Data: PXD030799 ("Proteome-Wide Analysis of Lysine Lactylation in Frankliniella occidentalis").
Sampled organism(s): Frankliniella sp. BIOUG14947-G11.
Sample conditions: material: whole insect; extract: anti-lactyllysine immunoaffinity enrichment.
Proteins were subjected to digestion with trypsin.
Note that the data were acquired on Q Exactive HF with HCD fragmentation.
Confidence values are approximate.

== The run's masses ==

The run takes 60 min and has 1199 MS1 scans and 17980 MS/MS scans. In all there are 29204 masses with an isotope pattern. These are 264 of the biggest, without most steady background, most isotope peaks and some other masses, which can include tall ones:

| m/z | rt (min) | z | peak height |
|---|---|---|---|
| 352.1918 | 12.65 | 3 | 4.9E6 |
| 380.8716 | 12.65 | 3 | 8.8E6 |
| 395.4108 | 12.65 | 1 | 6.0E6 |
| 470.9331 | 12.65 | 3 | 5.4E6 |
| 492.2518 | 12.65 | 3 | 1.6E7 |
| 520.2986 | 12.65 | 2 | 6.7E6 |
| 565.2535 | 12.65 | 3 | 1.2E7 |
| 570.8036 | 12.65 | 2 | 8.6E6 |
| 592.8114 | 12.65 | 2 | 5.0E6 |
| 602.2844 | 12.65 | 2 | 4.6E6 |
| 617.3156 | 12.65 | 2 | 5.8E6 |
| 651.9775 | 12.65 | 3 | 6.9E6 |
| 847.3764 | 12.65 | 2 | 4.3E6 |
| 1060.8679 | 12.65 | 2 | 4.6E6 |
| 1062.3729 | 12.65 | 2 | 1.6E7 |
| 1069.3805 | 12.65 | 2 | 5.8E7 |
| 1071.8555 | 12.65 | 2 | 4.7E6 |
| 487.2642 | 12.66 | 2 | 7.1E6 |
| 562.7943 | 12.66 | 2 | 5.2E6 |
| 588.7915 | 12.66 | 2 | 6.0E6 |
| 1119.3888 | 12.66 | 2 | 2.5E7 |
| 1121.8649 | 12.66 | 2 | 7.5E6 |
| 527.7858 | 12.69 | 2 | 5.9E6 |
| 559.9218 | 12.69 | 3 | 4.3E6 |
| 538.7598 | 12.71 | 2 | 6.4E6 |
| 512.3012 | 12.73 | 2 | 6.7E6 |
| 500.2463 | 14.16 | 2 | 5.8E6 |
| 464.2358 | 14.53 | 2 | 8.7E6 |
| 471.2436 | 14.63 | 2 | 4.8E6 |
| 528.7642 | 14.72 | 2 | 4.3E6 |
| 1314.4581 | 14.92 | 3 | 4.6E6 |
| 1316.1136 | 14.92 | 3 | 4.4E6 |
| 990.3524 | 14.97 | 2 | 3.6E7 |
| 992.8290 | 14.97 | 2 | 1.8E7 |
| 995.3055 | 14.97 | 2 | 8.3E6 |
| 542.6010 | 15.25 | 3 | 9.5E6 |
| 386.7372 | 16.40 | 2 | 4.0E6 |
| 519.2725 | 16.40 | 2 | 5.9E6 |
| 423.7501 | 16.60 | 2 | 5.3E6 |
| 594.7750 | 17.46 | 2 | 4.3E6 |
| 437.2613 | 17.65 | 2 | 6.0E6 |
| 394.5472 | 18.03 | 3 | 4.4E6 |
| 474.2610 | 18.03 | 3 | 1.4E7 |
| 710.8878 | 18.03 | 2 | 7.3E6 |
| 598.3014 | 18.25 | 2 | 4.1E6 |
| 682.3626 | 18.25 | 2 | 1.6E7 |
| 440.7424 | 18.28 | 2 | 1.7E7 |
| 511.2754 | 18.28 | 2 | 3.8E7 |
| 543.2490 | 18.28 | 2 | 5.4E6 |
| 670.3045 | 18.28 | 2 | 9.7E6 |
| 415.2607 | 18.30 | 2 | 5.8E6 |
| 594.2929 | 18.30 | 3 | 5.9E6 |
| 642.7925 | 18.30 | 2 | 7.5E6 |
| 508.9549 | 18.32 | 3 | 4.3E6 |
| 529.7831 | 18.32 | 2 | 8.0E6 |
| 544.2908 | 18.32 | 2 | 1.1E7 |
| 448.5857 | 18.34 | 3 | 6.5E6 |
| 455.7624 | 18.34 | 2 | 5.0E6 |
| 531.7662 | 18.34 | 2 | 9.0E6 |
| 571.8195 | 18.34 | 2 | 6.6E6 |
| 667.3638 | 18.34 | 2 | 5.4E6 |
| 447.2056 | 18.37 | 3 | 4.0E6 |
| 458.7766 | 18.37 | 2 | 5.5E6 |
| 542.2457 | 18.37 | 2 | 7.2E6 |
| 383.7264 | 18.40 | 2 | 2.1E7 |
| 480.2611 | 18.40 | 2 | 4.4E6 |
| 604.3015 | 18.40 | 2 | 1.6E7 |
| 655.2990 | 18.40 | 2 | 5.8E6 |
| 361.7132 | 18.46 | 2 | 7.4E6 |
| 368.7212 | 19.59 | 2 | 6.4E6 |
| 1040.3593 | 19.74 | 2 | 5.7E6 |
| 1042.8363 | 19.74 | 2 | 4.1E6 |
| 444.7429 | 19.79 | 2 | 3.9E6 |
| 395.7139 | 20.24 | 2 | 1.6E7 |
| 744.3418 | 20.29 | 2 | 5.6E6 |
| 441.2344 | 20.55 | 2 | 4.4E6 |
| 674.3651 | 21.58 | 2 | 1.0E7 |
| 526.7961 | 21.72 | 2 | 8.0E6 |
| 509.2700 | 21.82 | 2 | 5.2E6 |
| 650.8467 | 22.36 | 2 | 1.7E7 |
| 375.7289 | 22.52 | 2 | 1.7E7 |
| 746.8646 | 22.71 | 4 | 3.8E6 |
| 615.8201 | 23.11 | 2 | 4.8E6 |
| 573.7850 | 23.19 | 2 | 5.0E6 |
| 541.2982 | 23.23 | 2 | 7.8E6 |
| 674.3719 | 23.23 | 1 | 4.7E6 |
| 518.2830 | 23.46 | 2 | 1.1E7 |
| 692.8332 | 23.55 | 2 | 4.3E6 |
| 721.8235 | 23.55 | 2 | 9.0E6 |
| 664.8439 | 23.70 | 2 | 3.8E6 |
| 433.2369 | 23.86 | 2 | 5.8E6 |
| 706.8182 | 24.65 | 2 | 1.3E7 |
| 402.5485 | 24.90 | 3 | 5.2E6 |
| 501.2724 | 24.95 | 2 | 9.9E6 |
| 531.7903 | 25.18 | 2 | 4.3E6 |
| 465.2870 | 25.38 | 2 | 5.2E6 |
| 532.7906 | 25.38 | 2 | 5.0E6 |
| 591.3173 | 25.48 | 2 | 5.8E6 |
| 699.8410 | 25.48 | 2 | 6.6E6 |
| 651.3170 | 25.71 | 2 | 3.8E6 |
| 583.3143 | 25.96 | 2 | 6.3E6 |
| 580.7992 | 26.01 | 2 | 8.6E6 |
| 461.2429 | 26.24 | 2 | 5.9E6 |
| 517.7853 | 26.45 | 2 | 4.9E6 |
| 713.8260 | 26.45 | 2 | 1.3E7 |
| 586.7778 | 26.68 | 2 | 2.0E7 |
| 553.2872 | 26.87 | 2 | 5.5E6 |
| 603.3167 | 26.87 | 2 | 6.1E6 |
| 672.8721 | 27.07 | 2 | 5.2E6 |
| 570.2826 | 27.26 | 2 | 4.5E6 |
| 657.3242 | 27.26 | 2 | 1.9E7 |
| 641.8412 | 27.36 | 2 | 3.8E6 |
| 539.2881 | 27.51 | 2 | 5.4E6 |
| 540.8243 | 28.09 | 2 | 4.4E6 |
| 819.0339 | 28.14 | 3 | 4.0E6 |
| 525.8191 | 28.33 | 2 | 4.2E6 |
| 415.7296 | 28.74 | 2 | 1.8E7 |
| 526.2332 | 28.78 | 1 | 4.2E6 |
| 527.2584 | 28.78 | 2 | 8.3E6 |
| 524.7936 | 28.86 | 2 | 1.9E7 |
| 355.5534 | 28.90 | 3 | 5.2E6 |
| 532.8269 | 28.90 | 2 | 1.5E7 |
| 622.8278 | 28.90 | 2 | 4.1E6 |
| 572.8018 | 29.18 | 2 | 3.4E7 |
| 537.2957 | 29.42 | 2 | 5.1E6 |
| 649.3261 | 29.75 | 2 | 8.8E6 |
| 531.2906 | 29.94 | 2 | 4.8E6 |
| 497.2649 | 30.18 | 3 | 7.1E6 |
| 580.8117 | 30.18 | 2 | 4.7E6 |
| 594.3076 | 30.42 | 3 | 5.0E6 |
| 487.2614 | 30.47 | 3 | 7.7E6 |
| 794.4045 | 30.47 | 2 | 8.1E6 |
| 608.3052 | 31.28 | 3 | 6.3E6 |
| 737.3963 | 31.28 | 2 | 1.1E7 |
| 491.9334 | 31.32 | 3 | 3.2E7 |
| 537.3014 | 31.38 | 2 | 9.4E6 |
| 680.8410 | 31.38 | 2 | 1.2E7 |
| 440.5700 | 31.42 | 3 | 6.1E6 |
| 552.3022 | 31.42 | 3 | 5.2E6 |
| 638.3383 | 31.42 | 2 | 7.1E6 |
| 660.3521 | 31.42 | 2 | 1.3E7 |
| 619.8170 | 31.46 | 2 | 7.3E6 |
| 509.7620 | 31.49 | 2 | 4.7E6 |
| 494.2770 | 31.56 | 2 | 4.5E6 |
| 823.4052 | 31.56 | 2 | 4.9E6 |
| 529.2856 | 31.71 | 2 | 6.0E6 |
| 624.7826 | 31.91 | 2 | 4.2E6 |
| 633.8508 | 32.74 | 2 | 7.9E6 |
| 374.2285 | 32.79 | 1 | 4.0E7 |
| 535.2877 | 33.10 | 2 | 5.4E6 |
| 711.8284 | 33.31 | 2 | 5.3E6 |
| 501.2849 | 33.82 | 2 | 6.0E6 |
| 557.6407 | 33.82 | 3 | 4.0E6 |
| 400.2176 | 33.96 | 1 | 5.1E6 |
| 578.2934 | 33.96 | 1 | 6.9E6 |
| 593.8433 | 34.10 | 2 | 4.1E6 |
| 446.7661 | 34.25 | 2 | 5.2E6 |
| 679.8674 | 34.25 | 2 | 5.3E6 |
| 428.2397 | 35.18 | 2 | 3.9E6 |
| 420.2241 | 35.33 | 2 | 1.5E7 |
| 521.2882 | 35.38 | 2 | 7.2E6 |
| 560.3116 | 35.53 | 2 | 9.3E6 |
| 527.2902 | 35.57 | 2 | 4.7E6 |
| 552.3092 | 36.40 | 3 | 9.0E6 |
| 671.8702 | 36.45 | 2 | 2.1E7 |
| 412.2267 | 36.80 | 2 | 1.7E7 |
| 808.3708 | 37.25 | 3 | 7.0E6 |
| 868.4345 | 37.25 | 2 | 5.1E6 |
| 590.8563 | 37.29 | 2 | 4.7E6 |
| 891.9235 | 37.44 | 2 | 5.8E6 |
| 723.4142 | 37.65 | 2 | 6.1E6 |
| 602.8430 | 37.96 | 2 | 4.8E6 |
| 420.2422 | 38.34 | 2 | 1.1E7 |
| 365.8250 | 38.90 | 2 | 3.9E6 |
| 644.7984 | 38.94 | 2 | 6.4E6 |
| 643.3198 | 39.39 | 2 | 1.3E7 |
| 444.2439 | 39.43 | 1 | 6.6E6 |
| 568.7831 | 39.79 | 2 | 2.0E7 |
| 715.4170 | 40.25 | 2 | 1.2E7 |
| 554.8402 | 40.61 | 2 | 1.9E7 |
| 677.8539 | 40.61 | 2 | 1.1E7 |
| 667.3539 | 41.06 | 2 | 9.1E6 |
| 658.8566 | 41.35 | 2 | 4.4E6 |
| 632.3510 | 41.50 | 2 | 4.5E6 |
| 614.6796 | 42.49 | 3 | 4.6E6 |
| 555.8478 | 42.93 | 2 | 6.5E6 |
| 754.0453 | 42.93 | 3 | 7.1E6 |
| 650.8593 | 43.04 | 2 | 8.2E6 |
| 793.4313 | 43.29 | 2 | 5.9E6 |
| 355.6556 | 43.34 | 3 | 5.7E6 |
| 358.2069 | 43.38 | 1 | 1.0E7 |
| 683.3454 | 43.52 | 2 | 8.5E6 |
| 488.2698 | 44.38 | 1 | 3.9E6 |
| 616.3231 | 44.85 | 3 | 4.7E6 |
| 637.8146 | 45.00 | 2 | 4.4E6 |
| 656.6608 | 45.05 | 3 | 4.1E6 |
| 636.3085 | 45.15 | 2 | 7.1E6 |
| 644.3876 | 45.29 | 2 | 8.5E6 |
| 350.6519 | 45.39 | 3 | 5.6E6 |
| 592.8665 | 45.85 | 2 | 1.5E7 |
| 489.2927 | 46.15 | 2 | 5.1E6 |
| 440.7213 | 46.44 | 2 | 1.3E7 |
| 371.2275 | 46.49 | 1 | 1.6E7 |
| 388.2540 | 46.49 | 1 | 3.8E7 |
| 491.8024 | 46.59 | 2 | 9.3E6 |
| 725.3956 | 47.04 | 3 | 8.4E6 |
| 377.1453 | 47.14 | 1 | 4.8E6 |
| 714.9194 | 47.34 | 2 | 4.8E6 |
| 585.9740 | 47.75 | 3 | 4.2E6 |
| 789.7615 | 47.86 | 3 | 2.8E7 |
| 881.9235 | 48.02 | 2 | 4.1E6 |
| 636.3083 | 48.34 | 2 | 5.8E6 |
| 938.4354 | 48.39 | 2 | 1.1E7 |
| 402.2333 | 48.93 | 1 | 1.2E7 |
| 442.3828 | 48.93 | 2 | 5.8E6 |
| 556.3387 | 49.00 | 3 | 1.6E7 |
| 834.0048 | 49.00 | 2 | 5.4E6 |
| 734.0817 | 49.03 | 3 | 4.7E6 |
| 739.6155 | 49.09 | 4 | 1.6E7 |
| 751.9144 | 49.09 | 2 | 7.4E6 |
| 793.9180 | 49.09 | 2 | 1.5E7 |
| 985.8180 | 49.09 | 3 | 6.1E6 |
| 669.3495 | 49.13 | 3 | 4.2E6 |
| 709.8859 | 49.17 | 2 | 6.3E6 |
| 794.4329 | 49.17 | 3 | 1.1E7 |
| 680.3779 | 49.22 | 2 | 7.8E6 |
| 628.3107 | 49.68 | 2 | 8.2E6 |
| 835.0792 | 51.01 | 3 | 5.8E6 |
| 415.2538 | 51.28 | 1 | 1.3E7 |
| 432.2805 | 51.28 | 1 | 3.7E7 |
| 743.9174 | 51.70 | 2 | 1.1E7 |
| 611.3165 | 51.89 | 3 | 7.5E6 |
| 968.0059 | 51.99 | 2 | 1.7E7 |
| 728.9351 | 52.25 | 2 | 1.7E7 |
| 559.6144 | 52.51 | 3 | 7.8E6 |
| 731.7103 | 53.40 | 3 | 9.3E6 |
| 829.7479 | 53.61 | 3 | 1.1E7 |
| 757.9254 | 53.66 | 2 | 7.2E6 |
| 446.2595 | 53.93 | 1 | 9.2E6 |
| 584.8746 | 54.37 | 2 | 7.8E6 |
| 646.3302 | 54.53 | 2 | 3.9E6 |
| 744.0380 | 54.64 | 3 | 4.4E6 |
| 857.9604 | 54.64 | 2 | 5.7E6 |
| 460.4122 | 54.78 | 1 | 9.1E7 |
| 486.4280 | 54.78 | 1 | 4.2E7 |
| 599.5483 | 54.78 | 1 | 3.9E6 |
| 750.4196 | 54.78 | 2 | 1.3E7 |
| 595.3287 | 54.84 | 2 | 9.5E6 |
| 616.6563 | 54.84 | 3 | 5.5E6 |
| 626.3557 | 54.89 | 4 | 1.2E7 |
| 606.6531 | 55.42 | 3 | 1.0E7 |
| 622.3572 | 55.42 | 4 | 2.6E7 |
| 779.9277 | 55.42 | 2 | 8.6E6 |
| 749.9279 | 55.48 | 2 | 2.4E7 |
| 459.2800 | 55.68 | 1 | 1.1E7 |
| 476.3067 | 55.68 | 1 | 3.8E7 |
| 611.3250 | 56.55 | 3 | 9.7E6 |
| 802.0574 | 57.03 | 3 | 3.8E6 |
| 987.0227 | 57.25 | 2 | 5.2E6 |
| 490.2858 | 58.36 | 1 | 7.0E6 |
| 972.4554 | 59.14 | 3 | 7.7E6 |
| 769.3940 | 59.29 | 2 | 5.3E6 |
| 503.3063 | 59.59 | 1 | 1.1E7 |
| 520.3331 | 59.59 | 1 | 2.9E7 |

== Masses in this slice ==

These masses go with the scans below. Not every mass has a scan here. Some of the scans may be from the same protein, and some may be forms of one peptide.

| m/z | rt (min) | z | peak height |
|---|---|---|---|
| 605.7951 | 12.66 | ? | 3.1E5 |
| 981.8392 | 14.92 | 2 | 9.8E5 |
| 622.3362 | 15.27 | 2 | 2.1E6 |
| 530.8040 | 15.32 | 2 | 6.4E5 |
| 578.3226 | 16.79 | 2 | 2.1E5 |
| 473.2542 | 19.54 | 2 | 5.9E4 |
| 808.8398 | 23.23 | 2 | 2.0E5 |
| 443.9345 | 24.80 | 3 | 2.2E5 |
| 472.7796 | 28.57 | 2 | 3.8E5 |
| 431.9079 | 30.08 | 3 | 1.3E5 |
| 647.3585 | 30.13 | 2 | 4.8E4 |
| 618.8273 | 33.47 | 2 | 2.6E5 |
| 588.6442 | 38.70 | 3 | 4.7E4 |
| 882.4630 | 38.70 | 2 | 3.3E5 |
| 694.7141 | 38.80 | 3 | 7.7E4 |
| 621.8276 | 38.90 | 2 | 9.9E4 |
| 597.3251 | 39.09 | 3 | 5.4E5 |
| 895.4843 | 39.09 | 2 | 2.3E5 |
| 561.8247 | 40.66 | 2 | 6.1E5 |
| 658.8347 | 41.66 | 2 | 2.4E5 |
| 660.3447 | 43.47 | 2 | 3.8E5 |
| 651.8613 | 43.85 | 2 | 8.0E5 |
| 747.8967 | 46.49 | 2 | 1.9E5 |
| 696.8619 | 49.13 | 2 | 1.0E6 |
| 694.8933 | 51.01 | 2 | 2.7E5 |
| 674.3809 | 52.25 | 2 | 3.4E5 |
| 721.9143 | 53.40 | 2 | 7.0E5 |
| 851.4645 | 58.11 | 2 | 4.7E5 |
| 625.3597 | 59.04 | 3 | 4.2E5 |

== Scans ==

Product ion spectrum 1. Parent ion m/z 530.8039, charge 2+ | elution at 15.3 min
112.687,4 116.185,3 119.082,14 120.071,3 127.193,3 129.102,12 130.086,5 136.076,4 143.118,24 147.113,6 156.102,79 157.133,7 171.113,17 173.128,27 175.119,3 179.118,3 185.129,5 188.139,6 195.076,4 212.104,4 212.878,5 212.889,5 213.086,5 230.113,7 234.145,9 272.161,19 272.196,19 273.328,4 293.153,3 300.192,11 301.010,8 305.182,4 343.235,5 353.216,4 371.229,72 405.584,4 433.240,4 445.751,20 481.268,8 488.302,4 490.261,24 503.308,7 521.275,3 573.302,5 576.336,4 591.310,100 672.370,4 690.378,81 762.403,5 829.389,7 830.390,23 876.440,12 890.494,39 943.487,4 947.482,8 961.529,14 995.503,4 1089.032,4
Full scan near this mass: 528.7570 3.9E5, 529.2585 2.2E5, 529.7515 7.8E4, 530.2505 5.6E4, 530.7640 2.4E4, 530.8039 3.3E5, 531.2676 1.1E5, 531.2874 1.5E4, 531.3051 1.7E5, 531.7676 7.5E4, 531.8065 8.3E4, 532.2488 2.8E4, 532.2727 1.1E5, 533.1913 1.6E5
Peak identities:
- 147.113: y1
- 234.145: y2
- 305.182: y3
- 433.240: y5
- 490.261: y6
- 591.310: y7
- 690.378: y8
- 890.494: y9
- 445.751: y9^2
- 961.529: y10
- 481.268: y10^2
- 171.113: b2
- 371.229: b3
- 129.102: y1-18
- 130.086: y1-17
- 573.302: y7-18
- 672.370: y8-18
- 353.216: b3-18
- 143.118: a2
- 343.235: a3
- 212.104: int AAS-18
- 230.113: int AAS
- 272.161: int AK(+72.02)
- 272.196: int K(+72.02)V-28
- 300.192: int K(+72.02)V
Top candidate: VAK(+72.02)VTGGAASK
Probability correct: 90%
Source protein: Large ribosomal subunit protein uL29 (LOC113217370, A0A6J1THP8, Frankliniella occidentalis)

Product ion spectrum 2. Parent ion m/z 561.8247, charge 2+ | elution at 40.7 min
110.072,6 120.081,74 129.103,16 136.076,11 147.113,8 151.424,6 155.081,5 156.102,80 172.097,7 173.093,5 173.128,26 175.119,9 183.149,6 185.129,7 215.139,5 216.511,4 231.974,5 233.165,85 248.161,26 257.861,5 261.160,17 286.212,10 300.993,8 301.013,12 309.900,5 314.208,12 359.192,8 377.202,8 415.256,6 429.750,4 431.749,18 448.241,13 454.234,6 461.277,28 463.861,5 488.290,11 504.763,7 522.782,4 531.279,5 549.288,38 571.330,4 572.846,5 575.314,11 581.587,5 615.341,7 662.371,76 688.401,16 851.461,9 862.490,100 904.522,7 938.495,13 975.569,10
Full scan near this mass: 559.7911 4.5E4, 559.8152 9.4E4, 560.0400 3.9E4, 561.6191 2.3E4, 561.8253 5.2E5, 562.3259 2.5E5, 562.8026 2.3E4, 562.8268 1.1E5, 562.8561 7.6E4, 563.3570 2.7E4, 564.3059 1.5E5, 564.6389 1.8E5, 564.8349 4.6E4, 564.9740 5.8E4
Peak identities:
- 147.113: y1
- 248.161: y2
- 377.202: y3
- 448.241: y4
- 549.288: y5
- 662.371: y6
- 862.490: y7
- 431.749: y7^2
- 975.569: y8
- 488.290: y8^2
- 261.160: b2
- 461.277: b3
- 129.103: y1-18
- 359.192: y3-18
- 531.279: y5-18
- 233.165: a2
- 155.081: int TA-18
- 173.093: int TA
- 215.139: int LT
- 286.212: int LK(+72.02)-28
- 314.208: int LK(+72.02)
- 415.256: int K(+72.02)LT
- 120.081: immonium F
Top candidate: FLK(+72.02)LTAETK
Probability correct: 90%
Source protein: Succinate--CoA ligase [ADP/GDP-forming] subunit alpha, mitochondrial (LOC113205291, A0A6J1SBL9, Frankliniella occidentalis)

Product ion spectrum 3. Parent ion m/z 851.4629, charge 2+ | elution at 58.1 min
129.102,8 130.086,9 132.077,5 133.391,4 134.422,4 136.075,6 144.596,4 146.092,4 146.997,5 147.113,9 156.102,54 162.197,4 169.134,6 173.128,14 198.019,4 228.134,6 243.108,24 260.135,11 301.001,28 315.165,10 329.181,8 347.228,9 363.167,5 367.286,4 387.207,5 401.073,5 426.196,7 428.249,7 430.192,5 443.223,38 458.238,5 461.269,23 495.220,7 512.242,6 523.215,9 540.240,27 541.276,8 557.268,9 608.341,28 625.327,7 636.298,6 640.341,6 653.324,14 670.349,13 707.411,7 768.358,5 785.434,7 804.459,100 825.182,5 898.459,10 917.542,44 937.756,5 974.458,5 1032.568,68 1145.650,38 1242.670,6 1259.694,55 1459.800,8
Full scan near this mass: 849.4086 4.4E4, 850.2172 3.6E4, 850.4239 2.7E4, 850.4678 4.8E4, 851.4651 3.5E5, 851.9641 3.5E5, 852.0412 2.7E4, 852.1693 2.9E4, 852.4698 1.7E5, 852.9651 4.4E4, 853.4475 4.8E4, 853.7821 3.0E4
Peak identities:
- 147.113: y1
- 347.228: y3
- 461.269: y4
- 608.341: y5
- 707.411: y6
- 804.459: y7
- 917.542: y8
- 1032.568: y9
- 1145.650: y10
- 1259.694: y11
- 1459.800: y12
- 243.108: b3
- 443.223: b4
- 557.268: b5
- 670.349: b6
- 898.459: b8
- 129.102: y1-18
- 130.086: y1-17
- 1242.670: y11-17
- 785.434: y13-18^2
- 426.196: b4-17
- 540.240: b5-17
- 653.324: b6-17
- 228.134: int NL
- 315.165: int K(+72.02)N
- 329.181: int QK(+72.02)
- 363.167: int FNT
- 428.249: int K(+72.02)NL
- 458.238: int PVFN
Top candidate: GGQK(+72.02)NLDLPVFNTVK
Probability correct: 90%
Source protein: Succinate--CoA ligase [ADP/GDP-forming] subunit alpha, mitochondrial (LOC113205291, A0A6J1SBL9, Frankliniella occidentalis)

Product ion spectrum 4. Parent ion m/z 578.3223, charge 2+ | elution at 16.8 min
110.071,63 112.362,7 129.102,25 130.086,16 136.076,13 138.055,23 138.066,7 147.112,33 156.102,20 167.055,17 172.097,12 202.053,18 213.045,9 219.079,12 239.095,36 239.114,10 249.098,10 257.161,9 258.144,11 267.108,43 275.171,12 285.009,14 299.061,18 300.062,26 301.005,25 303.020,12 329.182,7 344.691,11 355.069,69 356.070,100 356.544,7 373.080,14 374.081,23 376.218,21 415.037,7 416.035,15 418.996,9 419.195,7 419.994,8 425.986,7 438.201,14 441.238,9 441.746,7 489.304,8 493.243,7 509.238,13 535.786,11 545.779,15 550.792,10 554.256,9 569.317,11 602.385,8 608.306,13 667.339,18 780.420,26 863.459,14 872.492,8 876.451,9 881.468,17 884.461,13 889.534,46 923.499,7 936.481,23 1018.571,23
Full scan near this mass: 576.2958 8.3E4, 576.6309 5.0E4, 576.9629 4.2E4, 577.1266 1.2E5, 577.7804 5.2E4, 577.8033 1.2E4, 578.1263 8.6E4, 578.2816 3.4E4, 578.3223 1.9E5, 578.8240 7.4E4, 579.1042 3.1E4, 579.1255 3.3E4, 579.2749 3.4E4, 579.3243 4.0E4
Peak identities:
- 147.112: y1
- 275.171: y2
- 376.218: y3
- 489.304: y4
- 602.385: y5
- 889.534: y7
- 1018.571: y8
- 267.108: b2
- 554.256: b4
- 667.339: b5
- 780.420: b6
- 881.468: b7
- 441.238: b7^2
- 129.102: y1-18
- 130.086: y1-17
- 257.161: y2-18
- 258.144: y2-17
- 249.098: b2-18
- 863.459: b7-18
- 239.114: a2
- 569.317: parent-18^2
- 110.071: immonium H
Top candidate: HESK(+72.02)LLTQK
Probability correct: 90%
Source protein: Large ribosomal subunit protein uL29 (LOC113217370, A0A6J1THP8, Frankliniella occidentalis)

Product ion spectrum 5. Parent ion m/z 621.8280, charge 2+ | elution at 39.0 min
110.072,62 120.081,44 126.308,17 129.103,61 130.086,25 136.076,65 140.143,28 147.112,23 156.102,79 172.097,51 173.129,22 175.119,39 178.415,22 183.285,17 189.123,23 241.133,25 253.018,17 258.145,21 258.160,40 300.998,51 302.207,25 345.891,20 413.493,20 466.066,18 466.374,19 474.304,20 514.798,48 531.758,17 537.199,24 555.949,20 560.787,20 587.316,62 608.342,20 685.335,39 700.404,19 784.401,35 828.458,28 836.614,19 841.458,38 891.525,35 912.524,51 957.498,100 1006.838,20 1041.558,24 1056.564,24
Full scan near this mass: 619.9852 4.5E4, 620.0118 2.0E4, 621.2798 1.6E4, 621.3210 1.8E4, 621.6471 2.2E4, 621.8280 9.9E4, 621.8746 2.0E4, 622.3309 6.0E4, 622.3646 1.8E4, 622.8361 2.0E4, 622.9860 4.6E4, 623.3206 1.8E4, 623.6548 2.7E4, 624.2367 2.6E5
Peak identities:
- 175.119: y1
- 587.316: y4
- 700.404: y5
- 828.458: y6
- 957.498: y7
- 1056.564: y8
- 258.160: a2
Top candidate: WVEQLPK(+72.02)DR
Probability correct: 90%
Source protein: Farnesol dehydrogenase (LOC113212801, A0A6J1T9N5, Frankliniella occidentalis)

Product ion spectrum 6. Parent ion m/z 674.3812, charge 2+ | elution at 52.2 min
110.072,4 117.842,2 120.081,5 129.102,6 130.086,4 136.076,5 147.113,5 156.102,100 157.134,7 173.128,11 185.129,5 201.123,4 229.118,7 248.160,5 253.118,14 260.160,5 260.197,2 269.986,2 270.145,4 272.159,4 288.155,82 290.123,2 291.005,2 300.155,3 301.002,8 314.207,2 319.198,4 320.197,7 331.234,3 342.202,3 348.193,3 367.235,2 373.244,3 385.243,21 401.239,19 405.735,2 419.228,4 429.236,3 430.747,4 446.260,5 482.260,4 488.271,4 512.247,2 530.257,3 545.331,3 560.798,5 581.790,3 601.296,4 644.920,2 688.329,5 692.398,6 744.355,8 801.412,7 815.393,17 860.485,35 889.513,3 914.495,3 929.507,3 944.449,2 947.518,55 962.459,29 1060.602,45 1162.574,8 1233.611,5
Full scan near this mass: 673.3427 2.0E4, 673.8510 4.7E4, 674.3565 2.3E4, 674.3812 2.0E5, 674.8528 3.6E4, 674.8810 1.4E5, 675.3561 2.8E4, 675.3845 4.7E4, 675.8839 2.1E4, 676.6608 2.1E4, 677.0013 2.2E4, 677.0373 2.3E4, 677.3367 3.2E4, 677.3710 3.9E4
Peak identities:
- 147.113: y1
- 260.197: y2
- 331.234: y3
- 446.260: y4
- 545.331: y5
- 692.398: y6
- 860.485: y8
- 430.747: y8^2
- 947.518: y9
- 1060.602: y10
- 288.155: b2
- 401.239: b3
- 488.271: b4
- 129.102: y1-18
- 130.086: y1-17
- 314.207: y3-17
- 429.236: y4-17
- 929.507: y9-18
- 270.145: b2-18
- 260.160: a2
- 373.244: a3
- 157.134: int AI-28
- 173.128: int IS-28
- 185.129: int AI
- 201.123: int IS
- 300.155: int DAI
- 530.257: int PAFVD
- 601.296: int PAFVDA
- 120.081: immonium F
Top candidate: SK(+72.02)ISPAFVDAIK
Probability correct: 50%
Also possible: SK(+72.02)LSPAFVDAIK (confidence 40%)
The I/L forms fit the peaks equally well.
Source protein: ATP synthase subunit d, mitochondrial (LOC113202696, A0A6J1RVI9, Frankliniella occidentalis)

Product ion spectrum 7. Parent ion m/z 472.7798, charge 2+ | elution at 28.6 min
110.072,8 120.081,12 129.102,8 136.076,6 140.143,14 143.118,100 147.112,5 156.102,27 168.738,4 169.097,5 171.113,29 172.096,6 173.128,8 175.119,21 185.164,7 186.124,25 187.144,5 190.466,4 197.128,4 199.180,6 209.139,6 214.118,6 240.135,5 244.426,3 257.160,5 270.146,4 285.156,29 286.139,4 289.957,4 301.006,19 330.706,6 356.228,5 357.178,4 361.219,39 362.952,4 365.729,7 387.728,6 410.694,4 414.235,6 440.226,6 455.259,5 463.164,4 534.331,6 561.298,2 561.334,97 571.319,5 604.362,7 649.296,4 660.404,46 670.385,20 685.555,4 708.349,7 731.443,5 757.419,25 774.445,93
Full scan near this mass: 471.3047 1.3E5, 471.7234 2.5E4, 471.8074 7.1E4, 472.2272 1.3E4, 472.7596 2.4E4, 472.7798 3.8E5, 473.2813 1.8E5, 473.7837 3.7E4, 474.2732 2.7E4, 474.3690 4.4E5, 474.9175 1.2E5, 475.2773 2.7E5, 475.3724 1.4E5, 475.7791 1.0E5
Peak identities:
- 175.119: y1
- 361.219: y3
- 561.334: y4
- 660.404: y5
- 330.706: y5^2
- 774.445: y6
- 387.728: y6^2
- 171.113: b2
- 285.156: b3
- 757.419: y6-17
- 143.118: a2
- 257.160: a3
- 186.124: int NV-28
- 214.118: int NV
- 414.235: int NVK(+72.02)
Top candidate: GLNVK(+72.02)SVR
Probability correct: 90%
Source protein: Eukaryotic translation initiation factor 4H (LOC113207117, A0A9C6U661, Frankliniella occidentalis)

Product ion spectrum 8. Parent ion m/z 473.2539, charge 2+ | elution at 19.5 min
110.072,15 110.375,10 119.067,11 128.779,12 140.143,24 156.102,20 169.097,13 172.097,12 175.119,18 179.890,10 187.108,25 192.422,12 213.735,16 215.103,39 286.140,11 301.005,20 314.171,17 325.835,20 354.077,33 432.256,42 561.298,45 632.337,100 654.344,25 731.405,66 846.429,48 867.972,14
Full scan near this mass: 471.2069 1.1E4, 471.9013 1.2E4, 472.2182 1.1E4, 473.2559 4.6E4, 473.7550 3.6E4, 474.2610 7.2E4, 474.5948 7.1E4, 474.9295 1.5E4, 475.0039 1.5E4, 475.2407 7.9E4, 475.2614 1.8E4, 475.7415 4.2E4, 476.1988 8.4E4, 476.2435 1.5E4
Peak identities:
- 175.119: y1
- 432.256: y3
- 561.298: y4
- 632.337: y5
- 731.405: y6
- 846.429: y7
- 215.103: b2
- 314.171: b3
- 187.108: a2
- 286.140: int DVA
Top candidate: VDVAEGK(+72.02)R
Probability correct: 90%
Source protein: Eukaryotic translation initiation factor 4H (LOC113207117, A0A9C6U661, Frankliniella occidentalis)

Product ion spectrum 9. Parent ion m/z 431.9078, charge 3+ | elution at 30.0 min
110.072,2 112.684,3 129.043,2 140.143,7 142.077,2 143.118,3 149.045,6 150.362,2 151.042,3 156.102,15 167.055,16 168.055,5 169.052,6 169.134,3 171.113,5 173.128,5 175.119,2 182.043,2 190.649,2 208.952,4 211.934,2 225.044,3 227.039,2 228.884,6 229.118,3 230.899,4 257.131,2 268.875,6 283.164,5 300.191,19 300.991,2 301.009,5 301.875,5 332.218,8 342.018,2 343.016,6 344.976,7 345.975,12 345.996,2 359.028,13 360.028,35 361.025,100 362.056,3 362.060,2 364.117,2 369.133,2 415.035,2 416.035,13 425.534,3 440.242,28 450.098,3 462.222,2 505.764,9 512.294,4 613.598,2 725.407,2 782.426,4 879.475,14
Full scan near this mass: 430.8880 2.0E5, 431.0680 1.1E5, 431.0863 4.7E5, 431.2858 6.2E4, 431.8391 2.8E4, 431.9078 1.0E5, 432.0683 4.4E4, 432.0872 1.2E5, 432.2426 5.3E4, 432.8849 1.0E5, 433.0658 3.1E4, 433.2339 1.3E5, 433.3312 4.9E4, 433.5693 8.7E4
Peak identities:
- 175.119: y1
- 725.407: y5
- 879.475: y7
- 440.242: y7^2
- 505.764: y8^2
- 171.113: b2
- 512.294: b5
- 782.426: b8
- 143.118: a2
- 110.072: immonium H
Top candidate: IGIMPGNVHK(+72.02)R
Probability correct: 85%
Source protein: Succinate--CoA ligase [ADP/GDP-forming] subunit alpha, mitochondrial (LOC113205291, A0A6J1SBL9, Frankliniella occidentalis)

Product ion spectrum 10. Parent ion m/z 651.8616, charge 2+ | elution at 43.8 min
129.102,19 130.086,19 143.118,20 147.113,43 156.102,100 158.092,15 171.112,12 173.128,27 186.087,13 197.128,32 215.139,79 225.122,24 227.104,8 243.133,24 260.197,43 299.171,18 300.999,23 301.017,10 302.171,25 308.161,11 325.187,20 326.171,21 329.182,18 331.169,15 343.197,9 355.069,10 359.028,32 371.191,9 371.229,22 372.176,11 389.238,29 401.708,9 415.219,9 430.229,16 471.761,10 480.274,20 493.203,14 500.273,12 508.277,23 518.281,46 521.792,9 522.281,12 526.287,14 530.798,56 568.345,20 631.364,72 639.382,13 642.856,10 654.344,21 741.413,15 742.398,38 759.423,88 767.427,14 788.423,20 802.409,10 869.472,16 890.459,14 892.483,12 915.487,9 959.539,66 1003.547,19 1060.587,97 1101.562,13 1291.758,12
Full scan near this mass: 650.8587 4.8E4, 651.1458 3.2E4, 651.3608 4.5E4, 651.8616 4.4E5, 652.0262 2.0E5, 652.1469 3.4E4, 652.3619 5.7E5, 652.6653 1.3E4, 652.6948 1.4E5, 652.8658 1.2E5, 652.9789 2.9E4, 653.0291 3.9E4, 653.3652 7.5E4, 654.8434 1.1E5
Peak identities:
- 147.113: y1
- 260.197: y2
- 389.238: y3
- 518.281: y4
- 631.364: y5
- 759.423: y6
- 959.539: y7
- 480.274: y7^2
- 1060.587: y8
- 530.798: y8^2
- 243.133: b2
- 129.102: y1-18
- 130.086: y1-17
- 371.229: y3-18
- 500.273: y4-18
- 741.413: y6-18
- 742.398: y6-17
- 471.761: y7-17^2
- 521.792: y8-18^2
- 522.281: y8-17^2
- 225.122: b2-18
- 326.171: b3-18
- 526.287: b4-18
- 654.344: b5-18
- 767.427: b6-18
- 215.139: a2
- 642.856: parent-18^2
- 302.171: int TK(+72.02)
- 329.182: int K(+72.02)Q
- 371.191: int QLE
- 372.176: int LEE
- 430.229: int TK(+72.02)Q
Top candidate: ELTK(+72.02)QLEELK
Probability correct: 90%
Source protein: Large ribosomal subunit protein uL29 (LOC113217370, A0A6J1THP8, Frankliniella occidentalis)

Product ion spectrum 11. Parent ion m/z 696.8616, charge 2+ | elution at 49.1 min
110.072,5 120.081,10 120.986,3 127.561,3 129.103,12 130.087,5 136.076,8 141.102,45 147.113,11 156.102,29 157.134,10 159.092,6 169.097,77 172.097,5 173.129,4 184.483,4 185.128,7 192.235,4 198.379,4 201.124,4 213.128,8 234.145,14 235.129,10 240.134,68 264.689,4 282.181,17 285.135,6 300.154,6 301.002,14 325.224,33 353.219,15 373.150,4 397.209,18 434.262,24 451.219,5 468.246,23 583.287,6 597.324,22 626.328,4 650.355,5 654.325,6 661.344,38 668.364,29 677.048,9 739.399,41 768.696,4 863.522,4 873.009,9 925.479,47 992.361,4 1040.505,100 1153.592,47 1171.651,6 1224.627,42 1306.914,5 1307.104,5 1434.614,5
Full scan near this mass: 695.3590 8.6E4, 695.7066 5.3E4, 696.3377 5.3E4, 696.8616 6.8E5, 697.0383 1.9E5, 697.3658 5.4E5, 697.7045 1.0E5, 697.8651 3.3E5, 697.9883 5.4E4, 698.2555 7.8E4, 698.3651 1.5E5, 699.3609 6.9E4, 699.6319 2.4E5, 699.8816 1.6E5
Peak identities:
- 147.113: y1
- 234.145: y2
- 434.262: y3
- 597.324: y4
- 668.364: y5
- 739.399: y6
- 925.479: y7
- 1040.505: y8
- 1153.592: y9
- 1224.627: y10
- 661.344: y11^2
- 169.097: b2
- 240.134: b3
- 353.219: b4
- 468.246: b5
- 654.325: b6
- 129.103: y1-18
- 130.087: y1-17
- 650.355: y5-18
- 141.102: a2
- 325.224: a4
- 626.328: a6
- 157.134: int AI-28
- 185.128: int AI
- 282.181: int PAI
- 300.154: int AID
- 373.150: int DWA
- 397.209: int PAID
- 451.219: int YK(+72.02)S
- 583.287: int PAIDW
- 136.076: immonium Y
- 159.092: immonium W
Top candidate: APAIDWAAYK(+72.02)SK
Probability correct: 90%
Source protein: ATP synthase subunit d, mitochondrial (LOC113202696, A0A6J1RVI9, Frankliniella occidentalis)

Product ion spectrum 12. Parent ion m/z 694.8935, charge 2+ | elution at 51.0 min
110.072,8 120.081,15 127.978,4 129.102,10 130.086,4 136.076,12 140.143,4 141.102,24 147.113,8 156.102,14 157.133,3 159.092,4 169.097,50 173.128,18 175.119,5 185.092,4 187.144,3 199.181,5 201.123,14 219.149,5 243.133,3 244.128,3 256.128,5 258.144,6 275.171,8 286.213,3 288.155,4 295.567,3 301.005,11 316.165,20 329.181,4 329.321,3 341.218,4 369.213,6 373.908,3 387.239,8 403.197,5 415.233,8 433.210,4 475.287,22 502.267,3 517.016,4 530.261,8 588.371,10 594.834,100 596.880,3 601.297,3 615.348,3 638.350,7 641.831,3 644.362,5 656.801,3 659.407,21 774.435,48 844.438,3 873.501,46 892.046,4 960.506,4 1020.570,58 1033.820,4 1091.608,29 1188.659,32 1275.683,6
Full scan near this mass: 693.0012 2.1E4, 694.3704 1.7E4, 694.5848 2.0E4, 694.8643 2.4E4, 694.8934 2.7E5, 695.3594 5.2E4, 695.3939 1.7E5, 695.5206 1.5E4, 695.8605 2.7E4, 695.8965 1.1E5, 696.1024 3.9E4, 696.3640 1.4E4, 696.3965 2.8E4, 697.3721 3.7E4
Peak identities:
- 147.113: y1
- 275.171: y2
- 475.287: y3
- 588.371: y4
- 659.407: y5
- 774.435: y6
- 873.501: y7
- 1020.570: y8
- 1091.608: y9
- 1188.659: y10
- 594.834: y10^2
- 1275.683: y11
- 638.350: y11^2
- 201.123: b2
- 369.213: b4
- 615.348: b6
- 129.102: y1-18
- 130.086: y1-17
- 258.144: y2-17
- 173.128: a2
- 341.218: a4
- 141.102: int PA-28
- 169.097: int PA
- 185.092: int SP
- 256.128: int SPA
- 316.165: int PAF
- 329.181: int K(+72.02)Q
- 403.197: int SPAF
- 415.233: int PAFV
- 433.210: int AFVD
- 530.261: int PAFVD
- 601.297: int PAFVDA
- 120.081: immonium F
Top candidate: ISPAFVDAIK(+72.02)QK
Probability correct: 50%
Also possible: LSPAFVDAIK(+72.02)QK (confidence 40%)
The I/L forms fit the peaks equally well.
Source protein: ATP synthase subunit d, mitochondrial (LOC113202696, A0A6J1RVI9, Frankliniella occidentalis)

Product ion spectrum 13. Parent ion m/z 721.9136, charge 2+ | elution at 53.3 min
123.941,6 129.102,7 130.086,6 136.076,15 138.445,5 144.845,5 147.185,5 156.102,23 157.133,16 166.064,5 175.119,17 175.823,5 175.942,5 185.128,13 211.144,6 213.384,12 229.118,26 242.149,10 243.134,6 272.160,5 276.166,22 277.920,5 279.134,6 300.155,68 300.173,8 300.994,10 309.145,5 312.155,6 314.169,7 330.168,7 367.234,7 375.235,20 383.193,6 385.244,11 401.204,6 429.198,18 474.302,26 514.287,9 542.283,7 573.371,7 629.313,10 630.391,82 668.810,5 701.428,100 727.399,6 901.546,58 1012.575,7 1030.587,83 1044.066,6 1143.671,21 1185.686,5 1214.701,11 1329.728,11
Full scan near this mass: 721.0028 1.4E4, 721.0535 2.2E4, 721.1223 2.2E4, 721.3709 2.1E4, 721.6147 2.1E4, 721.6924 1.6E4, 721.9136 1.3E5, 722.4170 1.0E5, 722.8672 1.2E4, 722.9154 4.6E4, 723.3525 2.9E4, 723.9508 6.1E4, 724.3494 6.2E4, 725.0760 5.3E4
Peak identities:
- 175.119: y1
- 276.166: y2
- 375.235: y3
- 474.302: y4
- 573.371: y5
- 630.391: y6
- 701.428: y7
- 901.546: y8
- 1030.587: y9
- 1143.671: y10
- 1214.701: y11
- 1329.728: y12
- 229.118: b2
- 300.155: b3
- 542.283: b5
- 1012.575: y9-18
- 272.160: a3
- 514.287: a5
- 157.133: int AL-28
- 185.128: int AL
- 243.134: int LE
- 312.155: int EK(+72.02)-18
- 314.169: int ALE
- 330.168: int EK(+72.02)
- 383.193: int EK(+72.02)A-18
- 401.204: int EK(+72.02)A
- 429.198: int DALE
Top candidate: IDALEK(+72.02)AGVVVTR
Probability correct: 90%
Source protein: Succinate--CoA ligase [ADP/GDP-forming] subunit alpha, mitochondrial (LOC113205291, A0A6J1SBL9, Frankliniella occidentalis)

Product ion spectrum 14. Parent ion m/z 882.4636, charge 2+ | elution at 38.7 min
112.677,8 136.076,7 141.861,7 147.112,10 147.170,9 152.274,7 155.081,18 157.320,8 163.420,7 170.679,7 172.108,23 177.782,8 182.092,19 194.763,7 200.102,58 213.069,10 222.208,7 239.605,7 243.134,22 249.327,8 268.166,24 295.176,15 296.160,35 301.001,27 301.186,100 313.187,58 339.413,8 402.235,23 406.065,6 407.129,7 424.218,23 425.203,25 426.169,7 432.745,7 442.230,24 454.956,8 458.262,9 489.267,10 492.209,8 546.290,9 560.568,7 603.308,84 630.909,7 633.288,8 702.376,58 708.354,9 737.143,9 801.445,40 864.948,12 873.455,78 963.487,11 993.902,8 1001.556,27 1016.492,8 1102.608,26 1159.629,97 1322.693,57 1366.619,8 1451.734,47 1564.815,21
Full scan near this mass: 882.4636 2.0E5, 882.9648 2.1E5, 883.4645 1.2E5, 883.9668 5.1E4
Peak identities:
- 147.112: y1
- 301.186: y3
- 402.235: y4
- 489.267: y5
- 546.290: y6
- 603.308: y7
- 702.376: y8
- 801.445: y9
- 1001.556: y10
- 1102.608: y11
- 1159.629: y12
- 1322.693: y13
- 1451.734: y14
- 1564.815: y15
- 200.102: b2
- 313.187: b3
- 442.230: b4
- 182.092: b2-18
- 295.176: b3-18
- 296.160: b3-17
- 424.218: b4-18
- 425.203: b4-17
- 172.108: a2
- 873.455: parent-18^2
- 155.081: int PG
- 243.134: int IE
- 458.262: int GTK(+72.02)V
- 136.076: immonium Y
Top candidate: QAIEYGTK(+72.02)VVGGSTPGK
Probability correct: 90%
Source protein: Succinate--CoA ligase [ADP/GDP-forming] subunit alpha, mitochondrial (LOC113205291, A0A6J1SBL9, Frankliniella occidentalis)

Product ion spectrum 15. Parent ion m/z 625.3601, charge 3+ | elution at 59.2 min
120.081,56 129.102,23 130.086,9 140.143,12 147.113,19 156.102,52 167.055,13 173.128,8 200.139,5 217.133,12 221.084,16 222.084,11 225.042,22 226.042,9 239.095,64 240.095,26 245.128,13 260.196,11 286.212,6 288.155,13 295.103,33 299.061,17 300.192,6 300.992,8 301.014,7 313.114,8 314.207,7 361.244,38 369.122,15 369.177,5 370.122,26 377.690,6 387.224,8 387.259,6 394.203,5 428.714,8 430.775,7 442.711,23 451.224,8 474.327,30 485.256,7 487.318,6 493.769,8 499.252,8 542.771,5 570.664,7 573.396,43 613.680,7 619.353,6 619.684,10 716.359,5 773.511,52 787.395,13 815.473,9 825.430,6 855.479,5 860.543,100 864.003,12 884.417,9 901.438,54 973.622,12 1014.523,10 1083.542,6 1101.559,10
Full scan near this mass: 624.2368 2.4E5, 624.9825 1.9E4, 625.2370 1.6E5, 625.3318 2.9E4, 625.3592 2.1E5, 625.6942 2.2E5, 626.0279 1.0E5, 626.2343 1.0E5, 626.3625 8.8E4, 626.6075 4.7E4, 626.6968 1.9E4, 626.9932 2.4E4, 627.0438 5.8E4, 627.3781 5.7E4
Peak identities:
- 147.113: y1
- 260.196: y2
- 361.244: y3
- 474.327: y4
- 573.396: y5
- 773.511: y6
- 387.259: y6^2
- 860.543: y7
- 430.775: y7^2
- 973.622: y8
- 487.318: y8^2
- 815.473: y14^2
- 864.003: y15^2
- 245.128: b2
- 716.359: b6
- 787.395: b7
- 394.203: b7^2
- 901.438: b8
- 451.224: b8^2
- 1014.523: b9
- 1101.559: b10
- 129.102: y1-18
- 130.086: y1-17
- 884.417: b8-17
- 442.711: b8-17^2
- 499.252: b9-17^2
- 1083.542: b10-18
- 542.771: b10-17^2
- 855.479: b15-18^2
- 217.133: a2
- 619.353: parent-18^3
- 619.684: parent-17^3
- 288.155: int SK(+72.02)
- 300.192: int K(+72.02)V
- 314.207: int VLT
- 387.224: int SK(+72.02)V
- 120.081: immonium F
Top candidate: FPLKDDANLSK(+72.02)VLTLK
Probability correct: 90%
Source protein: ATP synthase subunit d, mitochondrial (LOC113202696, A0A6J1RVI9, Frankliniella occidentalis)

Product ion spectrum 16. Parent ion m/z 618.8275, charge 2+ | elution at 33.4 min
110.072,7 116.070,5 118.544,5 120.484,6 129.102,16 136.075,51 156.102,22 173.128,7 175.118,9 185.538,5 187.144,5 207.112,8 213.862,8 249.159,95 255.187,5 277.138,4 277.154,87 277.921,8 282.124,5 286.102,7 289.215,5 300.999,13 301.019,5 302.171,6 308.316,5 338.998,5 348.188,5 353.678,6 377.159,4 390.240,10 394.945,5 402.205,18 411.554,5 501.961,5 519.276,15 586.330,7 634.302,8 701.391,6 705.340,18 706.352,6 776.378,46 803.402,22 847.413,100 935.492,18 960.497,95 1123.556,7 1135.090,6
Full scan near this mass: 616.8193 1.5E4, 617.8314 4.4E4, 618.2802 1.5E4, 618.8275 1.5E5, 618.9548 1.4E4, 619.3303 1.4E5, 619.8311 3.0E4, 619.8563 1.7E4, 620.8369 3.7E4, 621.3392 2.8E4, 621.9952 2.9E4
Peak identities:
- 519.276: y4
- 634.302: y5
- 705.340: y6
- 776.378: y7
- 847.413: y8
- 960.497: y9
- 1123.556: y10
- 277.154: b2
- 390.240: b3
- 129.102: y1-18
- 249.159: a2
- 348.188: int YIA
- 136.075: immonium Y
Top candidate: IYIAAADK(+72.02)GDK
Probability correct: 85%
Source protein: ATP synthase subunit d, mitochondrial (LOC113202696, A0A6J1RVI9, Frankliniella occidentalis)

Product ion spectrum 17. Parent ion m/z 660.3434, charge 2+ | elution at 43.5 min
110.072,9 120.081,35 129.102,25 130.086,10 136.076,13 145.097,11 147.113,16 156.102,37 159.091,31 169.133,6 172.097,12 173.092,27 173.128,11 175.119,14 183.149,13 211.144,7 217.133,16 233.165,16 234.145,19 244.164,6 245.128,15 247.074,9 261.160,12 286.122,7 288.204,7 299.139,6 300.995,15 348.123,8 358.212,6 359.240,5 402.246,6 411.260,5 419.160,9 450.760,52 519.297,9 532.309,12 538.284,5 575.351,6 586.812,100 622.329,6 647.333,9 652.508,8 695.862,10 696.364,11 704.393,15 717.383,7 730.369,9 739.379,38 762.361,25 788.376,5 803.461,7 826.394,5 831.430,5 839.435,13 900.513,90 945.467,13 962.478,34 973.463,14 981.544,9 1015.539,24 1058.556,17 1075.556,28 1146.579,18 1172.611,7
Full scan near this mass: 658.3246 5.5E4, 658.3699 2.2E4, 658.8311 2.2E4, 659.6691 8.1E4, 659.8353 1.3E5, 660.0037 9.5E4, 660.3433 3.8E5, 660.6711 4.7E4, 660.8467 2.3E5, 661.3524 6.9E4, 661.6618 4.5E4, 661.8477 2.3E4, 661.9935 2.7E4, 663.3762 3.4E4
Against scan 15, the neutral mass is about 554.39 Da lighter. The peaks in common include scan 15's b2 and y1. Moved by the same mass, divided by the ion's charge: scan 15's y14^2 to 538.284 (y9^2 here), y15^2 to 586.812 (y10^2 here).
Peak identities:
- 147.113: y1
- 234.145: y2
- 532.309: y5
- 647.333: y6
- 762.361: y7
- 962.478: y8
- 1075.556: y9
- 538.284: y9^2
- 1172.611: y10
- 586.812: y10^2
- 245.128: b2
- 358.212: b3
- 788.376: b6
- 973.463: b8
- 129.102: y1-18
- 130.086: y1-17
- 217.133: a2
- 945.467: a8
- 411.260: int PLK(+72.02)
- 120.081: immonium F
Top candidate: FPLK(+72.02)DDANLSK
Probability correct: 90%
Source protein: ATP synthase subunit d, mitochondrial (LOC113202696, A0A6J1RVI9, Frankliniella occidentalis)

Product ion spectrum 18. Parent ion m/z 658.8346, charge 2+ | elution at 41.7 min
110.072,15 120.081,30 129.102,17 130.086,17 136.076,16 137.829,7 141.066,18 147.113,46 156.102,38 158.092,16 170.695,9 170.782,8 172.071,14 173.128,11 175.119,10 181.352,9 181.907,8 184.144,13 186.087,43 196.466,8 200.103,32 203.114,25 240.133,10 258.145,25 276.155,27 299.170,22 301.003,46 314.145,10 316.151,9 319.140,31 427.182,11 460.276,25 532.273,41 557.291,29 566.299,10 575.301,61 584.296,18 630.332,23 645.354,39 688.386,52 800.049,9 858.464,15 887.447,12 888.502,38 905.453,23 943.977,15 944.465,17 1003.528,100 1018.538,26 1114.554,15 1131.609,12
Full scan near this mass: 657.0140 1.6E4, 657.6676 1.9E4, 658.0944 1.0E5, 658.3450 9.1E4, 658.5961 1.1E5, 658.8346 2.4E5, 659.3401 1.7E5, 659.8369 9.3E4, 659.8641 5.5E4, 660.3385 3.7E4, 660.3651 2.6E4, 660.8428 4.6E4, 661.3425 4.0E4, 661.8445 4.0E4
Peak identities:
- 147.113: y1
- 276.155: y2
- 460.276: y4
- 575.301: y5
- 688.386: y6
- 888.502: y7
- 1003.528: y8
- 566.299: y9^2
- 630.332: y11^2
- 186.087: b3
- 314.145: b4
- 129.102: y1-18
- 130.086: y1-17
- 258.145: y2-18
- 557.291: y5-18
- 1114.554: y9-17
- 158.092: a3
- 200.103: int AQ
- 316.151: int DK(+72.02)
Top candidate: GGAQDK(+72.02)IDALEK
Probability correct: 90%
Source protein: Succinate--CoA ligase [ADP/GDP-forming] subunit alpha, mitochondrial (LOC113205291, A0A6J1SBL9, Frankliniella occidentalis)

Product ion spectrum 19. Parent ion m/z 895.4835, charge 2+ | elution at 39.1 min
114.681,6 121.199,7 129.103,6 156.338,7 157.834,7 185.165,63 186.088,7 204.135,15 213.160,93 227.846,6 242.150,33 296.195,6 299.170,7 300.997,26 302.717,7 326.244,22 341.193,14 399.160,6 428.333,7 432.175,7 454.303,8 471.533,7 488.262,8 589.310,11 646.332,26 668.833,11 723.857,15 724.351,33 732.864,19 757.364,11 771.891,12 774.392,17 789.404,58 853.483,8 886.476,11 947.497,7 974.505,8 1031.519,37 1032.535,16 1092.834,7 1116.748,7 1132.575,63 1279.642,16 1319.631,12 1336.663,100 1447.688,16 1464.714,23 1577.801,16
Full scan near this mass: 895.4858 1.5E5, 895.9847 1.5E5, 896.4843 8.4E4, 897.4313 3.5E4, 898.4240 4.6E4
Peak identities:
- 204.135: y2
- 341.193: y3
- 488.262: y4
- 589.310: y5
- 646.332: y6
- 774.392: y7
- 974.505: y8
- 1031.519: y9
- 1132.575: y10
- 1279.642: y11
- 1336.663: y12
- 668.833: y12^2
- 1464.714: y13
- 732.864: y13^2
- 1577.801: y14
- 789.404: y14^2
- 213.160: b2
- 326.244: b3
- 454.303: b4
- 129.103: y1-18
- 757.364: y7-17
- 1319.631: y12-17
- 1447.688: y13-17
- 723.857: y13-18^2
- 724.351: y13-17^2
- 185.165: a2
- 886.476: parent-18^2
- 186.088: int QG
- 242.150: int IQ
- 299.170: int IQG
Top candidate: VIIQGFTGK(+72.02)QGTFHGK
Probability correct: 90%
Source protein: Succinate--CoA ligase [ADP/GDP-forming] subunit alpha, mitochondrial (LOC113205291, A0A6J1SBL9, Frankliniella occidentalis)

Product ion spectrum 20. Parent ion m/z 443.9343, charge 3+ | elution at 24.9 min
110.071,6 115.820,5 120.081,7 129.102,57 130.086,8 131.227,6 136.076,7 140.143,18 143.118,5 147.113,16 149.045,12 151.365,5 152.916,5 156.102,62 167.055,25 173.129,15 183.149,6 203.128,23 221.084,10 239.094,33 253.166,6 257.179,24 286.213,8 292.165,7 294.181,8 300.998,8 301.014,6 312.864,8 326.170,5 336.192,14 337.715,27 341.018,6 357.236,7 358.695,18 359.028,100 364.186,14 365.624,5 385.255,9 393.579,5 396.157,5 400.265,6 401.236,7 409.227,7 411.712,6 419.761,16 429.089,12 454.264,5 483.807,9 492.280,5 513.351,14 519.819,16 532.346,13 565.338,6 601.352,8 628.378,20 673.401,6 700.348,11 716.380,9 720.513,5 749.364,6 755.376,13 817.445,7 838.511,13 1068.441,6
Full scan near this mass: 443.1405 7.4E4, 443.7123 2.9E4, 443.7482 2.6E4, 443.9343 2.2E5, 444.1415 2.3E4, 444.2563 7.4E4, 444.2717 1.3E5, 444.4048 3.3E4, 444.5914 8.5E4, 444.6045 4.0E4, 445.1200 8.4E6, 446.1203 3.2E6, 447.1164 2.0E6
Peak identities:
- 147.113: y1
- 400.265: y3
- 513.351: y4
- 257.179: y4^2
- 628.378: y5
- 838.511: y7
- 419.761: y7^2
- 519.819: y8^2
- 601.352: y9^2
- 401.236: y9^3
- 292.165: b2
- 492.280: b3
- 817.445: b6
- 409.227: b6^2
- 129.102: y1-18
- 130.086: y1-17
- 326.170: int PLD
- 136.076: immonium Y
Top candidate: KYK(+72.02)PLDLRPK
Probability correct: 45%
Also possible: K(+72.02)YKPLDLRPK (confidence 40%)
The site of the modification is ambiguous.
Source protein: Large ribosomal subunit protein uL29 (LOC113217370, A0A6J1THP8, Frankliniella occidentalis)

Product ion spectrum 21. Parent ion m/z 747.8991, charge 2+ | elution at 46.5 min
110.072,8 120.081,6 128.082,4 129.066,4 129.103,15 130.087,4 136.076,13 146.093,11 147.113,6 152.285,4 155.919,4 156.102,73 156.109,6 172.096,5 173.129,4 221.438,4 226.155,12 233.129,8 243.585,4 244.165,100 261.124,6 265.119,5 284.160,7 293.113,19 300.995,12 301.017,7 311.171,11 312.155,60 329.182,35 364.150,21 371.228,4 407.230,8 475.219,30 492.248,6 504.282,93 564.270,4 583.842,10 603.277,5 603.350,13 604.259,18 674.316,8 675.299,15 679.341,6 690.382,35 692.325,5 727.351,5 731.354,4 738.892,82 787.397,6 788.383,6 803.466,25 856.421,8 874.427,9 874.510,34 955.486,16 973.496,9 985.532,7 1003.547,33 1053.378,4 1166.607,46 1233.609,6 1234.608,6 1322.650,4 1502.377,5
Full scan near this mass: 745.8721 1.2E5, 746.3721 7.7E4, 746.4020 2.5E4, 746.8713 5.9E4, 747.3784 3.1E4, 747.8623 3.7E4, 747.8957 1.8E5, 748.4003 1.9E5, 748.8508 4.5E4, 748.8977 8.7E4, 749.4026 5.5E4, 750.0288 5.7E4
Peak identities:
- 147.113: y1
- 244.165: y2
- 407.230: y3
- 504.282: y4
- 603.350: y5
- 690.382: y6
- 803.466: y7
- 874.510: y8
- 1003.547: y9
- 1166.607: y10
- 329.182: b2
- 492.248: b3
- 692.325: b5
- 129.103: y1-18
- 130.087: y1-17
- 226.155: y2-18
- 985.532: y9-18
- 311.171: b2-18
- 312.155: b2-17
- 475.219: b3-17
- 603.277: b4-18
- 604.259: b4-17
- 674.316: b5-18
- 675.299: b5-17
- 787.397: b6-18
- 788.383: b6-17
- 874.427: b7-18
- 973.496: b8-18
- 1233.609: b10-18
- 1234.608: b10-17
- 738.892: parent-18^2
- 233.129: int PY-28
- 261.124: int PY
- 265.119: int YE-28
- 284.160: int SVP
- 293.113: int YE
- 364.150: int YEA
- 371.228: int AISV
- 564.270: int K(+72.02)YEA
- 136.076: immonium Y
Top candidate: QK(+72.02)YEAISVPYPK
Probability correct: 90%
Source protein: ATP synthase subunit d, mitochondrial (LOC113202696, A0A6J1RVI9, Frankliniella occidentalis)

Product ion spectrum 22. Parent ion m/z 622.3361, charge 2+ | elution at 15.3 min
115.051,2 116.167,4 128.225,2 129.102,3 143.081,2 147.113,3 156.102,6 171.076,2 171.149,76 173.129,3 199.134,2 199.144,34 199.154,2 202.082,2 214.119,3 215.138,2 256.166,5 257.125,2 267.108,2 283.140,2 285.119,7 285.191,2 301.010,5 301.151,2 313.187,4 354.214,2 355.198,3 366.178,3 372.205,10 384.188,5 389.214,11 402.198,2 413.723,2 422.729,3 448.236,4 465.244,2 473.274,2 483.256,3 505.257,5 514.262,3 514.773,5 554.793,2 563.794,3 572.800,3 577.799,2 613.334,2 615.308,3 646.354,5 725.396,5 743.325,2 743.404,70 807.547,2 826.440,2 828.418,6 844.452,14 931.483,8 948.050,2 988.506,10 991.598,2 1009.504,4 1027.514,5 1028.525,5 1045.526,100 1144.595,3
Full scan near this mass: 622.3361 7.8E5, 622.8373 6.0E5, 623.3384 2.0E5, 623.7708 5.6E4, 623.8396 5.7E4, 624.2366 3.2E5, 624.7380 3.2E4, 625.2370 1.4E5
Peak identities:
- 147.113: y1
- 389.214: y4
- 646.354: y6
- 743.404: y7
- 372.205: y7^2
- 844.452: y8
- 422.729: y8^2
- 931.483: y9
- 988.506: y10
- 1045.526: y11
- 1144.595: y12
- 572.800: y12^2
- 199.144: b2
- 256.166: b3
- 313.187: b4
- 129.102: y1-18
- 826.440: y8-18
- 413.723: y8-18^2
- 1027.514: y11-18
- 514.262: y11-18^2
- 563.794: y12-18^2
- 483.256: b6-18
- 171.149: a2
- 285.191: a4
- 613.334: parent-18^2
- 115.051: int GG
- 202.082: int GGS
- 214.119: int VGG
- 301.151: int VGGS
- 355.198: int PGK(+72.02)
- 1028.525: y11-18 isotope
Top candidate: VVGGSTPGK(+72.02)GGQK
Probability correct: 90%
Source protein: Succinate--CoA ligase [ADP/GDP-forming] subunit alpha, mitochondrial (LOC113205291, A0A6J1SBL9, Frankliniella occidentalis)

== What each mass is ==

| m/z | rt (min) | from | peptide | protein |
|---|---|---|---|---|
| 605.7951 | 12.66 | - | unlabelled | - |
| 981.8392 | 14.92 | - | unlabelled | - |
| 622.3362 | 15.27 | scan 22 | VVGGSTPGK(+72.02)GGQK | Succinate--CoA ligase [ADP/GDP-forming] subunit alpha, mitochondrial (A0A6J1SBL9) |
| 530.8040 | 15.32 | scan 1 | VAK(+72.02)VTGGAASK | Large ribosomal subunit protein uL29 (A0A6J1THP8) |
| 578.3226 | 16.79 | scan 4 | HESK(+72.02)LLTQK | Large ribosomal subunit protein uL29 (A0A6J1THP8) |
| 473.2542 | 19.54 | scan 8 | VDVAEGK(+72.02)R | Eukaryotic translation initiation factor 4H (A0A9C6U661) |
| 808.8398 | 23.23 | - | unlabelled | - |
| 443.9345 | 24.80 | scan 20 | KYK(+72.02)PLDLRPK (site uncertain) | Large ribosomal subunit protein uL29 (A0A6J1THP8) |
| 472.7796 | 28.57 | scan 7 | GLNVK(+72.02)SVR | Eukaryotic translation initiation factor 4H (A0A9C6U661) |
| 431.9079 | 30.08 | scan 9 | IGIMPGNVHK(+72.02)R | Succinate--CoA ligase [ADP/GDP-forming] subunit alpha, mitochondrial (A0A6J1SBL9) |
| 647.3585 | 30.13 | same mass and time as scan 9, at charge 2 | IGIMPGNVHK(+72.02)R | Succinate--CoA ligase [ADP/GDP-forming] subunit alpha, mitochondrial (A0A6J1SBL9) |
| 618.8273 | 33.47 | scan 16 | IYIAAADK(+72.02)GDK | ATP synthase subunit d, mitochondrial (A0A6J1RVI9) |
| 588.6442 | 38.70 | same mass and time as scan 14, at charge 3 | QAIEYGTK(+72.02)VVGGSTPGK | Succinate--CoA ligase [ADP/GDP-forming] subunit alpha, mitochondrial (A0A6J1SBL9) |
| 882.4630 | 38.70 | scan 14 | QAIEYGTK(+72.02)VVGGSTPGK | Succinate--CoA ligase [ADP/GDP-forming] subunit alpha, mitochondrial (A0A6J1SBL9) |
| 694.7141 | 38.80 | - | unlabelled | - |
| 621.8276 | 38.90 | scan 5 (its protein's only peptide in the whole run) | WVEQLPK(+72.02)DR | Farnesol dehydrogenase (A0A6J1T9N5) (rests on one peptide) |
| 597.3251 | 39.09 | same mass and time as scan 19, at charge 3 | VIIQGFTGK(+72.02)QGTFHGK | Succinate--CoA ligase [ADP/GDP-forming] subunit alpha, mitochondrial (A0A6J1SBL9) |
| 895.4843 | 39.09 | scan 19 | VIIQGFTGK(+72.02)QGTFHGK | Succinate--CoA ligase [ADP/GDP-forming] subunit alpha, mitochondrial (A0A6J1SBL9) |
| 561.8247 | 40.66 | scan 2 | FLK(+72.02)LTAETK | Succinate--CoA ligase [ADP/GDP-forming] subunit alpha, mitochondrial (A0A6J1SBL9) |
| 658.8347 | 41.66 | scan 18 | GGAQDK(+72.02)IDALEK | Succinate--CoA ligase [ADP/GDP-forming] subunit alpha, mitochondrial (A0A6J1SBL9) |
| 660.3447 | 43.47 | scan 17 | FPLK(+72.02)DDANLSK | ATP synthase subunit d, mitochondrial (A0A6J1RVI9) |
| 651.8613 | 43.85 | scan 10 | ELTK(+72.02)QLEELK | Large ribosomal subunit protein uL29 (A0A6J1THP8) |
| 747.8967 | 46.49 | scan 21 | QK(+72.02)YEAISVPYPK | ATP synthase subunit d, mitochondrial (A0A6J1RVI9) |
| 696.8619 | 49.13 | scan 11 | APAIDWAAYK(+72.02)SK | ATP synthase subunit d, mitochondrial (A0A6J1RVI9) |
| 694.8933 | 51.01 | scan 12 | ISPAFVDAIK(+72.02)QK (I or L uncertain) | ATP synthase subunit d, mitochondrial (A0A6J1RVI9) |
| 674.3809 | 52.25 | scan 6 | SK(+72.02)ISPAFVDAIK (I or L uncertain) | ATP synthase subunit d, mitochondrial (A0A6J1RVI9) |
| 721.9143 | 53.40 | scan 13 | IDALEK(+72.02)AGVVVTR | Succinate--CoA ligase [ADP/GDP-forming] subunit alpha, mitochondrial (A0A6J1SBL9) |
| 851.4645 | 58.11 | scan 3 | GGQK(+72.02)NLDLPVFNTVK | Succinate--CoA ligase [ADP/GDP-forming] subunit alpha, mitochondrial (A0A6J1SBL9) |
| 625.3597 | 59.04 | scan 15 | FPLKDDANLSK(+72.02)VLTLK | ATP synthase subunit d, mitochondrial (A0A6J1RVI9) |

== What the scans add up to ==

- Scans 1, 4, 10 and 20: 4 peptides of Large ribosomal subunit protein uL29 (LOC113217370, A0A6J1THP8, Frankliniella occidentalis). These scans cover residues 16-25, 33-43, 77-86 and 98-106 of its 123 residues.
- Scans 2, 3, 9, 13, 14, 18, 19 and 22: 8 peptides of Succinate--CoA ligase [ADP/GDP-forming] subunit alpha, mitochondrial (LOC113205291, A0A6J1SBL9, Frankliniella occidentalis). These scans cover residues 30-86, 164-174 and 290-308 of its 324 residues.
- Scans 6, 11, 12, 15, 16, 17 and 21: 7 peptides of ATP synthase subunit d, mitochondrial (LOC113202696, A0A6J1RVI9, Frankliniella occidentalis). These scans cover residues 20-35, 52-85 and 168-178 of its 185 residues.
- Scans 7 and 8: 2 peptides of Eukaryotic translation initiation factor 4H (LOC113207117, A0A9C6U661, Frankliniella occidentalis). These scans cover residues 75-82 and 125-132 of its 321 residues.